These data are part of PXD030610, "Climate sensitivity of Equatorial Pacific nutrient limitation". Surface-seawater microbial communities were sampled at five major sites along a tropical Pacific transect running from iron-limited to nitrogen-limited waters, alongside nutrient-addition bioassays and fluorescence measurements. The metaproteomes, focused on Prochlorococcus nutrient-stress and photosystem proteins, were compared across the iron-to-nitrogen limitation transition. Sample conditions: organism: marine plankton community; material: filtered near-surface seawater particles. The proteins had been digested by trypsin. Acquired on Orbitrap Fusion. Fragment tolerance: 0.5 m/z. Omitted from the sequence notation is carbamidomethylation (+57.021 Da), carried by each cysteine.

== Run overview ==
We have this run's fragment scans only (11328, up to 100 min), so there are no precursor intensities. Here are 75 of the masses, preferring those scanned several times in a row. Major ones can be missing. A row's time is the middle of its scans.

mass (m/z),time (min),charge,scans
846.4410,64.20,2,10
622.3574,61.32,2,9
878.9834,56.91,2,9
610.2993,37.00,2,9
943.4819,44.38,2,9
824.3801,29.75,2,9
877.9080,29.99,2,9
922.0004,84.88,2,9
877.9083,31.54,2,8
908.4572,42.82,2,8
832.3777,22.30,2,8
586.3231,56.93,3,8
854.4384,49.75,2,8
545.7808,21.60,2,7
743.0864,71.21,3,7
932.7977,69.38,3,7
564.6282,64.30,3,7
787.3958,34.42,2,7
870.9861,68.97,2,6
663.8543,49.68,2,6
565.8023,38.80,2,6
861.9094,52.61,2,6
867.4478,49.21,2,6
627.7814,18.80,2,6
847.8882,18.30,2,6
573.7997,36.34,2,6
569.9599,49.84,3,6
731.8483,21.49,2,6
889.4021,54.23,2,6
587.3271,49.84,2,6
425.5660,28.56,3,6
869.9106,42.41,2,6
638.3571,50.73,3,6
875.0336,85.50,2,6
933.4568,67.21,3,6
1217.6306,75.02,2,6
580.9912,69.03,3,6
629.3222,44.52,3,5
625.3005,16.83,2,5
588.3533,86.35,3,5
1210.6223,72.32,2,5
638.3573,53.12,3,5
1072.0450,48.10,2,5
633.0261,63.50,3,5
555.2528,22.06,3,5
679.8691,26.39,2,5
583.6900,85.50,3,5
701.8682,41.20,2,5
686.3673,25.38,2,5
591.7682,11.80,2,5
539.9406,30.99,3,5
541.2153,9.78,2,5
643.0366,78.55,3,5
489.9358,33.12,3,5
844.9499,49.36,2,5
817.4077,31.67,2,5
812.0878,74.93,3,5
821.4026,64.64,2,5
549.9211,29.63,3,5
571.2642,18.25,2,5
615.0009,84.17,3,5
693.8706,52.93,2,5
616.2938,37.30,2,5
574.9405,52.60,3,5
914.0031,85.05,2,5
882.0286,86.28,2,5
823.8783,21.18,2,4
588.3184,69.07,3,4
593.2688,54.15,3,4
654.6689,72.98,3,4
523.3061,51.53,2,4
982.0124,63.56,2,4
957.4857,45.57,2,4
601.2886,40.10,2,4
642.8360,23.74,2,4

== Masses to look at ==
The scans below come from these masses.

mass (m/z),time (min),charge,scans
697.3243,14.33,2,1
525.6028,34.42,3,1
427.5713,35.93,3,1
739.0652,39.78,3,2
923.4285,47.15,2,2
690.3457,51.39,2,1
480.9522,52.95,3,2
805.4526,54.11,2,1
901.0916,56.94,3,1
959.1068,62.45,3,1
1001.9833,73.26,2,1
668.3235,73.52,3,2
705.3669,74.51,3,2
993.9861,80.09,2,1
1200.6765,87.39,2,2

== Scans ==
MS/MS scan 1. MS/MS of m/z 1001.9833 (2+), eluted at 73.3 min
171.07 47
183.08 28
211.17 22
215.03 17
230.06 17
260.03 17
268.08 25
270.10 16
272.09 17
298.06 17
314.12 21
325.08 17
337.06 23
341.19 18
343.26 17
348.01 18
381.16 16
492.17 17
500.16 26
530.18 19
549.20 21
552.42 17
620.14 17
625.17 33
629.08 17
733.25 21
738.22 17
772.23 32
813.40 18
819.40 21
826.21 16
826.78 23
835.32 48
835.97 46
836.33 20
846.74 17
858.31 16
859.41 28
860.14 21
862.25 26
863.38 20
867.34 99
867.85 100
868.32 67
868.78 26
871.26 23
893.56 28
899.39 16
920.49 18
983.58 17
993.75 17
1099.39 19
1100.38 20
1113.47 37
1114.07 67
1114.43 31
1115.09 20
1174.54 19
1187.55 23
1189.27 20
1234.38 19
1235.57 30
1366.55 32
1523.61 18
Leading candidate: VAVPLGTMAEYVFDESM(ox)K (90%)
Marked peaks:
* 381.16 = y3
* 625.17 = y5
* 772.23 = y6
* 871.26 = y7
* 1234.38 = y10
* 1523.61 = y13
* 867.85 = y15^2
* 171.07 = b2
* 270.10 = b3
* 492.17 = y4-18
* 620.14 = b7-18

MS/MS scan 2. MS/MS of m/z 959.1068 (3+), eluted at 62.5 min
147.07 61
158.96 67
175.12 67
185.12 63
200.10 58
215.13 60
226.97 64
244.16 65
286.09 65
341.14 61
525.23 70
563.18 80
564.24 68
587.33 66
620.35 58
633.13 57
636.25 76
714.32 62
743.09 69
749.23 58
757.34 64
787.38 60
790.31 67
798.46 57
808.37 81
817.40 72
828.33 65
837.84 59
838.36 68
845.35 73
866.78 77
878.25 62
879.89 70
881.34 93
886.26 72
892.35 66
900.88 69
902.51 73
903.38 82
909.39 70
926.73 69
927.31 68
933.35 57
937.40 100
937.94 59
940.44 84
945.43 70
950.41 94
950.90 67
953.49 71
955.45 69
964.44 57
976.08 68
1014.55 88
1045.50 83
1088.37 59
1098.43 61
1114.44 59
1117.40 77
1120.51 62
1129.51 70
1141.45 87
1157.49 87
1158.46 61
Leading candidate: unidentified

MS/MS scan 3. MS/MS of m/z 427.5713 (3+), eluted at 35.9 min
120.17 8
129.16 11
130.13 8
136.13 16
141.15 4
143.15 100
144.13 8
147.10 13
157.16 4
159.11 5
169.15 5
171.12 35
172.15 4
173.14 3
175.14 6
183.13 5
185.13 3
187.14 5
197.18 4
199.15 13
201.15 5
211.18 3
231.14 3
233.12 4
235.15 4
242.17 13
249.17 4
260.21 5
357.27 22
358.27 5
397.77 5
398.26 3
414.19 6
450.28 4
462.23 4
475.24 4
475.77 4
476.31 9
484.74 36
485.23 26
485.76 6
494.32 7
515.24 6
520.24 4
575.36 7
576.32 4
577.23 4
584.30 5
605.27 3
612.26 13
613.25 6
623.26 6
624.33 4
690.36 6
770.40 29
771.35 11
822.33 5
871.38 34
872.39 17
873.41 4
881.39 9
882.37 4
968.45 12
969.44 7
Leading candidate: GLAAPTFEHPLK (99%)
Marked peaks:
* 147.10 = y1
* 260.21 = y2
* 357.27 = y3
* 494.32 = y4
* 623.26 = y5
* 770.40 = y6
* 871.38 = y7
* 968.45 = y8
* 484.74 = y8^2
* 520.24 = y9^2
* 612.26 = y11^2
* 171.12 = b2
* 242.17 = b3
* 129.16 = y1-18
* 143.15 = a2
* 120.17 = imm(F)
* 358.27 = y3+i
* 771.35 = y6+i
* 872.39 = y7+i
* 969.44 = y8+i

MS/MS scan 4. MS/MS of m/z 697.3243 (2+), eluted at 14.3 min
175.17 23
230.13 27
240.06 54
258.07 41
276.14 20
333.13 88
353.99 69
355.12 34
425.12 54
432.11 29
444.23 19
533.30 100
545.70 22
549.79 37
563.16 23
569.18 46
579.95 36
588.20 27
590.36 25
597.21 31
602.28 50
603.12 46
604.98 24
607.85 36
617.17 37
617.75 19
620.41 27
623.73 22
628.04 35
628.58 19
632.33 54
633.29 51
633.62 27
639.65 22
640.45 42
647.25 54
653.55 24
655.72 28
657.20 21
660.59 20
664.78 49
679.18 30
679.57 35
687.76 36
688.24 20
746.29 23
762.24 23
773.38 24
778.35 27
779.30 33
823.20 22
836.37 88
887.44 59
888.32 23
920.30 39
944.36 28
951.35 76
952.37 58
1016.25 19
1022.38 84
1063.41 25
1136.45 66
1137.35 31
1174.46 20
Leading candidate: EQNADGM(ox)VTVSAR (99%)
Marked peaks:
* 175.17 = y1
* 333.13 = y3
* 432.11 = y4
* 533.30 = y5
* 632.33 = y6
* 779.30 = y7
* 836.37 = y8
* 951.35 = y9
* 1022.38 = y10
* 1136.45 = y11
* 569.18 = y11^2
* 258.07 = b2
* 762.24 = b7
* 623.73 = y12-18^2
* 240.06 = b2-18
* 353.99 = b3-18
* 425.12 = b4-18
* 597.21 = b6-18
* 944.36 = b9-18
* 230.13 = a2
* 688.24 = precursor-18^2
* 952.37 = y9+i
* 1137.35 = y11+i

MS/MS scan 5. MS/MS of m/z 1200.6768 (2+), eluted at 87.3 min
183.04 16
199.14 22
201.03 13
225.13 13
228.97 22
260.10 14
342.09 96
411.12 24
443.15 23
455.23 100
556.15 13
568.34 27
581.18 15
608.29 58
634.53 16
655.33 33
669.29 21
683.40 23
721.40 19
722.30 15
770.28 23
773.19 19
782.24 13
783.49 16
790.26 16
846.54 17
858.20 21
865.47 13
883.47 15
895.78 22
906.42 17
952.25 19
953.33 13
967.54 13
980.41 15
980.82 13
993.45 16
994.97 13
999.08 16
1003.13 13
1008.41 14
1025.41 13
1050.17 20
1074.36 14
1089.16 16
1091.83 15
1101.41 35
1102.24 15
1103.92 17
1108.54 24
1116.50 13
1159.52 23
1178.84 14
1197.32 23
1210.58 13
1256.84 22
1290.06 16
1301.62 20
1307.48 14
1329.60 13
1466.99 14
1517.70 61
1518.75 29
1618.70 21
Leading candidate: no reliable match

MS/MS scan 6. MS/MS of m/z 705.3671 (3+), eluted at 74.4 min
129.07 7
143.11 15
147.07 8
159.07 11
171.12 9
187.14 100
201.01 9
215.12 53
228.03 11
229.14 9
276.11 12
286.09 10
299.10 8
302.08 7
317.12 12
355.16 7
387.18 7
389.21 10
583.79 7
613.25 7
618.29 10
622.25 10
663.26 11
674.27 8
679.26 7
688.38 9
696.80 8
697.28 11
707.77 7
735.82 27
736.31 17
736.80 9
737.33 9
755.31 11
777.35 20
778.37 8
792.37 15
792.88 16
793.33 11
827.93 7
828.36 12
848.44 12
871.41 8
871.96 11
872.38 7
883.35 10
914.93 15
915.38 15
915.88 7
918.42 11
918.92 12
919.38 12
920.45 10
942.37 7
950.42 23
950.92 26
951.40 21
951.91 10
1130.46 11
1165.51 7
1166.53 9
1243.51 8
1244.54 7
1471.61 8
Leading candidate: TLASSAIGGILDM(ox)IHNVEEK (99%)
Marked peaks:
* 147.07 = y1
* 276.11 = y2
* 618.29 = y5
* 755.31 = y6
* 1130.46 = y9
* 1243.51 = y10
* 622.25 = y10^2
* 679.26 = y11^2
* 707.77 = y12^2
* 735.82 = y13^2
* 792.88 = y14^2
* 828.36 = y15^2
* 914.93 = y17^2
* 950.92 = y18^2
* 215.12 = b2
* 286.09 = b3
* 129.07 = y1-18
* 387.18 = y3-18
* 613.25 = y10-18^2
* 355.16 = b4-18
* 187.14 = a2
* 871.41 = b10 or y16^2
* 1244.54 = y10+i

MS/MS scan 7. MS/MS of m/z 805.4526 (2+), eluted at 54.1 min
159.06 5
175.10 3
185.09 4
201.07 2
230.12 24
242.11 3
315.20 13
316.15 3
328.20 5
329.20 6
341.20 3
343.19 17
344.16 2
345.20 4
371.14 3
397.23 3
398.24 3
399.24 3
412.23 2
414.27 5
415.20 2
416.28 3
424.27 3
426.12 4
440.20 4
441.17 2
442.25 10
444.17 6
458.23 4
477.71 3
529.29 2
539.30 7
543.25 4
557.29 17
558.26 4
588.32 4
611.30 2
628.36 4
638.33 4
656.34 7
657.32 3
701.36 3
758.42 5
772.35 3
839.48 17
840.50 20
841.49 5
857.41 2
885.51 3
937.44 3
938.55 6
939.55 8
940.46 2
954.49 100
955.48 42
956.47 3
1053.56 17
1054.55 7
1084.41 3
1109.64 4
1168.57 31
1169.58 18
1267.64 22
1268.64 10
Leading candidate: EAKELGLPVRTGPSR (90%); else DLVEQAGKLDPVIGR (5%)
Marked peaks, taking the likeliest candidate:
* 175.10 = y1
* 416.28 = y4
* 772.35 = y7
* 201.07 = b2
* 329.20 = b3
* 458.23 = b4
* 628.36 = b6
* 937.44 = b9
* 341.20 = y3-18
* 399.24 = y4-17
* 656.34 = y6-17
* 440.20 = b4-18
* 611.30 = b6-17
* 543.25 = a5
* 657.32 = y6-17+i

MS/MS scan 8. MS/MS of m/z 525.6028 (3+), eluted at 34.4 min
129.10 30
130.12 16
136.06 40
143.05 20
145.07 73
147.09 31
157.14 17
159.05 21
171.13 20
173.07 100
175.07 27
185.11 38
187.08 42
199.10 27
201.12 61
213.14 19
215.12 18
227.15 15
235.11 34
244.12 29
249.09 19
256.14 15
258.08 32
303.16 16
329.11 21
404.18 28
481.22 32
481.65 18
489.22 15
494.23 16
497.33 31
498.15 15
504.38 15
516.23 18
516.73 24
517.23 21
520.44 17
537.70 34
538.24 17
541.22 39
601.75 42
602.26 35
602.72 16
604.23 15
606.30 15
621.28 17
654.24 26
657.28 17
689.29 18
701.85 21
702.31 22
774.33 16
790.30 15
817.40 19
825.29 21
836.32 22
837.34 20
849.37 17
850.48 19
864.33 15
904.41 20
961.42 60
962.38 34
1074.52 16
Leading candidate: TAAEGAIGSYIHTGAR (99%)
Marked peaks:
* 175.07 = y1
* 303.16 = y3
* 404.18 = y4
* 541.22 = y5
* 654.24 = y6
* 817.40 = y7
* 904.41 = y8
* 961.42 = y9
* 481.22 = y9^2
* 1074.52 = y10
* 537.70 = y10^2
* 601.75 = y12^2
* 702.31 = y14^2
* 173.07 = b2
* 244.12 = b3
* 145.07 = a2
* 136.06 = imm(Y)
* 962.38 = y9+i

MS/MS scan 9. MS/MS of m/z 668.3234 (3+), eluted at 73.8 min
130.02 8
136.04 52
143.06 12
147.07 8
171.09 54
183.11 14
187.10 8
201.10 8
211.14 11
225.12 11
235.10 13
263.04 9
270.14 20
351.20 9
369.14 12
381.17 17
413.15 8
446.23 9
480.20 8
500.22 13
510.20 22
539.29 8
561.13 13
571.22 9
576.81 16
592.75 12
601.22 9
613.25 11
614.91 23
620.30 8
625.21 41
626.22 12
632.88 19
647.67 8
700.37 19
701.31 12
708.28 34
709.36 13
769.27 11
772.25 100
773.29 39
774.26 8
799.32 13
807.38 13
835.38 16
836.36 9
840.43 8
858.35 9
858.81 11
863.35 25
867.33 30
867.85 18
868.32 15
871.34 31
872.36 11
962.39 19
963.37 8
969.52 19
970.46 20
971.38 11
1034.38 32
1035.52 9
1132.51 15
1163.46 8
Same neutral mass as scan 1, in a different charge state. Recurring here: that scan's b2, b3, y3, y5, y6 and y7.
Leading candidate: VAVPLGTMAEYVFDESM(ox)K (99%)
Marked peaks:
* 147.07 = y1
* 381.17 = y3
* 510.20 = y4
* 625.21 = y5
* 772.25 = y6
* 871.34 = y7
* 1034.38 = y8
* 1163.46 = y9
* 867.33 = y15^2
* 171.09 = b2
* 270.14 = b3
* 480.20 = b5
* 769.27 = b8
* 840.43 = b9
* 969.52 = b10
* 1132.51 = b11
* 130.02 = y1-17
* 858.35 = y15-18^2
* 620.30 = b7-18
* 143.06 = a2
* 136.04 = imm(Y)
* 626.22 = y5+i
* 773.29 = y6+i
* 872.36 = y7+i
* 1035.52 = y8+i

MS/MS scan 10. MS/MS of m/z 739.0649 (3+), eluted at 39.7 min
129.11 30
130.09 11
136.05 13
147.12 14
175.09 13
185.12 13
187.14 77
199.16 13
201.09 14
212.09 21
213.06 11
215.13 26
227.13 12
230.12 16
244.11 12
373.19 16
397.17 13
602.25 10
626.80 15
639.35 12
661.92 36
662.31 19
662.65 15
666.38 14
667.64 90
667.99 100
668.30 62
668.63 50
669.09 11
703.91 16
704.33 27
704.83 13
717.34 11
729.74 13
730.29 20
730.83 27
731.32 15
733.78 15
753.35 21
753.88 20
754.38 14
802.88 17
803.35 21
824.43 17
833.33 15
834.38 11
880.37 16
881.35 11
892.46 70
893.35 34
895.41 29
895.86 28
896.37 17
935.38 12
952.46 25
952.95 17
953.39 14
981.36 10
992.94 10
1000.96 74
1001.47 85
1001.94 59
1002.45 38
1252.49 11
Leading candidate: TLPNGQVVGEVTKPETINYR (90%)
Marked peaks:
* 175.09 = y1
* 666.38 = y5
* 892.46 = y7
* 704.33 = y12^2
* 753.35 = y13^2
* 803.35 = y14^2
* 895.41 = y16^2
* 952.46 = y17^2
* 1001.47 = y18^2
* 667.99 = y18^3
* 215.13 = b2
* 662.65 = b13^2
* 187.14 = a2
* 136.05 = imm(Y)
* 893.35 = y7+i

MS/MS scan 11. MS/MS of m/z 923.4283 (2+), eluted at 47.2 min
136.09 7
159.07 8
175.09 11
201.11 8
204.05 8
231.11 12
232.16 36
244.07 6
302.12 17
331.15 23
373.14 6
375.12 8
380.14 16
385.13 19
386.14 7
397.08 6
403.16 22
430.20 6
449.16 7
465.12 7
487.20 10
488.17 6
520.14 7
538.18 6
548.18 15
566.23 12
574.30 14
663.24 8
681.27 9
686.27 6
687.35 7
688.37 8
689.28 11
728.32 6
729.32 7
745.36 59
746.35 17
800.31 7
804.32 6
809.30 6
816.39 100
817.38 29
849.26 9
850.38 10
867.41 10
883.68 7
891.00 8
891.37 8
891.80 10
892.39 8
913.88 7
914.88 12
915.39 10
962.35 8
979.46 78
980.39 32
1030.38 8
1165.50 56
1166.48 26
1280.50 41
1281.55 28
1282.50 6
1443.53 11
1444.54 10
Leading candidate: SDVTYDWYAGNSGVVGR (99%)
Marked peaks:
* 175.09 = y1
* 232.16 = y2
* 331.15 = y3
* 430.20 = y4
* 487.20 = y5
* 574.30 = y6
* 688.37 = y7
* 745.36 = y8
* 373.14 = y8^2
* 816.39 = y9
* 979.46 = y10
* 1165.50 = y11
* 1280.50 = y12
* 1443.53 = y13
* 302.12 = b3
* 403.16 = b4
* 566.23 = b5
* 681.27 = b6
* 867.41 = b7
* 1030.38 = b8
* 728.32 = y8-17
* 962.35 = y10-17
* 385.13 = b4-18
* 548.18 = b5-18
* 663.24 = b6-18
* 849.26 = b7-18
* 375.12 = a4
* 538.18 = a5
* 915.39 = precursor-17^2
* 136.09 = imm(Y)
* 159.07 = imm(W)
* 746.35 = y8+i
* 817.38 = y9+i
* 980.39 = y10+i
* 1166.48 = y11+i
* 1281.55 = y12+i
* 1444.54 = y13+i

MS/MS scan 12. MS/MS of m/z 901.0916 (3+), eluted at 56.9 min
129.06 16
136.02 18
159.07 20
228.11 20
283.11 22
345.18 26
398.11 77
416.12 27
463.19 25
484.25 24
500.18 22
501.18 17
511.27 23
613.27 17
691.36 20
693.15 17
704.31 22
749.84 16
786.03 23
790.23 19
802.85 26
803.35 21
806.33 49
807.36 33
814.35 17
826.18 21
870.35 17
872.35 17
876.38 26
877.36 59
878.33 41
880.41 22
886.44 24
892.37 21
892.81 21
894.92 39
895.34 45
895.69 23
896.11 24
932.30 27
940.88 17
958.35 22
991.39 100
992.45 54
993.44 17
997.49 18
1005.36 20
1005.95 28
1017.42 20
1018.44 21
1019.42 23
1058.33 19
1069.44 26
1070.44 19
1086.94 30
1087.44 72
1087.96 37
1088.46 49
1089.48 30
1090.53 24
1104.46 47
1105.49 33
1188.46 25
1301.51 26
Leading candidate: EGNDLYEEFKESGVINADDLTQSK (99%)
Marked peaks:
* 463.19 = y4
* 691.36 = y6
* 806.33 = y7
* 877.36 = y8
* 991.39 = y9
* 1104.46 = y10
* 802.85 = y15^2
* 876.38 = y16^2
* 940.88 = y17^2
* 1005.36 = y18^2
* 1086.94 = y19^2
* 416.12 = b4
* 613.27 = b10^2
* 749.84 = b13^2
* 129.06 = y1-18
* 283.11 = b3-18
* 398.11 = b4-18
* 932.30 = b8-18
* 159.07 = a2
* 895.34 = precursor-18^3
* 136.02 = imm(Y)
* 878.33 = y8+i
* 992.45 = y9+i
* 1105.49 = y10+i

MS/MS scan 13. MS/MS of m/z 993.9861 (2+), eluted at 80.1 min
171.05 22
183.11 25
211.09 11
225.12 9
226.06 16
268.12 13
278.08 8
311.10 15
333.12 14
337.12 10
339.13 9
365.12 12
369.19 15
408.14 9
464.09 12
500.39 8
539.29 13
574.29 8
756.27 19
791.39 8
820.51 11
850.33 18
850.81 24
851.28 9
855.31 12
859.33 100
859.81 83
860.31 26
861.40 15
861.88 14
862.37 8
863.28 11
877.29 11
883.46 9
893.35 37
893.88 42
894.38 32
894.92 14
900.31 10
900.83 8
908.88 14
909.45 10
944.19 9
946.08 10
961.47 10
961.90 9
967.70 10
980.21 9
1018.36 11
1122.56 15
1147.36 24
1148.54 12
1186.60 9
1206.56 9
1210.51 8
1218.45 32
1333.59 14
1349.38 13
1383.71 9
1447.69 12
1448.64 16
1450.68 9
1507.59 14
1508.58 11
Compared with scan 9, this peptide measures about 15.99 Da lighter. Recurring here: that scan's b2. Shifted by that mass: scan 9's y3 to 365.12, y6 to 756.27, y7 to 855.31, y8 to 1018.36, y9 to 1147.36.
Leading candidate: VAVPLGTMAEYVFDESMK (99%)
Marked peaks:
* 278.08 = y2
* 365.12 = y3
* 756.27 = y6
* 855.31 = y7
* 1018.36 = y8
* 1147.36 = y9
* 574.29 = y9^2
* 1218.45 = y10
* 1349.38 = y11
* 1450.68 = y12
* 1507.59 = y13
* 859.33 = y15^2
* 908.88 = y16^2
* 171.05 = b2
* 339.13 = a4
* 1148.54 = y9+i
* 1508.58 = y13+i

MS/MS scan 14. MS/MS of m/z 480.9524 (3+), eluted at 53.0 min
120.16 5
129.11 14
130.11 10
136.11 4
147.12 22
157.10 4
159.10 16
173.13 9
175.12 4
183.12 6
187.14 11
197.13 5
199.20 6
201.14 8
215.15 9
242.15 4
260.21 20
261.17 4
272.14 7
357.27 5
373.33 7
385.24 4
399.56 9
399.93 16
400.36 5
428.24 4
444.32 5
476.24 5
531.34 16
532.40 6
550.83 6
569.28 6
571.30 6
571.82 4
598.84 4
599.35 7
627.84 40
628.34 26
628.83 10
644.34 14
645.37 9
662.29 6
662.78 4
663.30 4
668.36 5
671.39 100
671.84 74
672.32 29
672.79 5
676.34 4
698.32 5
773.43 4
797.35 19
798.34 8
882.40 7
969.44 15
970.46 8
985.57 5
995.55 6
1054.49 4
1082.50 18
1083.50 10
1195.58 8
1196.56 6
Leading candidate: VSIRPDEISAILK (99%)
Marked peaks:
* 147.12 = y1
* 260.21 = y2
* 373.33 = y3
* 444.32 = y4
* 531.34 = y5
* 644.34 = y6
* 773.43 = y7
* 985.57 = y9
* 571.30 = y10^2
* 627.84 = y11^2
* 671.39 = y12^2
* 187.14 = b2
* 668.36 = b6
* 797.35 = b7
* 399.56 = b7^2
* 129.11 = y1-18
* 242.15 = y2-18
* 159.10 = a2
* 272.14 = a3
* 532.40 = y5+i
* 798.34 = b7+i

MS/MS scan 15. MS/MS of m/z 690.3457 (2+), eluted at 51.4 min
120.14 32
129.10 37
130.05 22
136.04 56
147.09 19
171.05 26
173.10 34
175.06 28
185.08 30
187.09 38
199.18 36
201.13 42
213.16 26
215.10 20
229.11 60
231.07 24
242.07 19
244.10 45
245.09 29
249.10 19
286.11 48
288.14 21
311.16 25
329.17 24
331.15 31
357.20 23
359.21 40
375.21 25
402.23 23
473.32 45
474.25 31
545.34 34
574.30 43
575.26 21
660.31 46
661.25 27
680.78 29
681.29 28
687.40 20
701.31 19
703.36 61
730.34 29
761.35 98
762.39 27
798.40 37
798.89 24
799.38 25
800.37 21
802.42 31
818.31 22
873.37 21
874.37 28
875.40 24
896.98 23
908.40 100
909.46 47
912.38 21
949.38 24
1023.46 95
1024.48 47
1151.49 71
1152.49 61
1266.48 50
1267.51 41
Leading candidate: IDGADFTDAVLSR (99%)
Marked peaks:
* 175.06 = y1
* 375.21 = y3
* 474.25 = y4
* 545.34 = y5
* 660.31 = y6
* 331.15 = y6^2
* 761.35 = y7
* 908.40 = y8
* 1023.46 = y9
* 1151.49 = y11
* 1266.48 = y12
* 229.11 = b2
* 286.11 = b3
* 201.13 = a2
* 329.17 = a4
* 357.20 = b4 or y3-18
* 681.29 = precursor-18^2
* 120.14 = imm(F)
* 762.39 = y7+i
* 909.46 = y8+i
* 1024.48 = y9+i
* 1152.49 = y11+i
* 1267.51 = y12+i

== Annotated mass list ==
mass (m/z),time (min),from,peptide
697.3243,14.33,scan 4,EQNADGM(ox)VTVSAR
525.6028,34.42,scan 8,TAAEGAIGSYIHTGAR
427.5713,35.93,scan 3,GLAAPTFEHPLK
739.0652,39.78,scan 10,TLPNGQVVGEVTKPETINYR
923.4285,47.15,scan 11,SDVTYDWYAGNSGVVGR
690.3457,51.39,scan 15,IDGADFTDAVLSR
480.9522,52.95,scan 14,VSIRPDEISAILK
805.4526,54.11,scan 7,EAKELGLPVRTGPSR
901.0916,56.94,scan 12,EGNDLYEEFKESGVINADDLTQSK
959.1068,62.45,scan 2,no label
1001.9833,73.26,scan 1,VAVPLGTMAEYVFDESM(ox)K
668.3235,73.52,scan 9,VAVPLGTMAEYVFDESM(ox)K
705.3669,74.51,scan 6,TLASSAIGGILDM(ox)IHNVEEK
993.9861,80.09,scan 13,VAVPLGTMAEYVFDESMK
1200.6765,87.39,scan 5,no label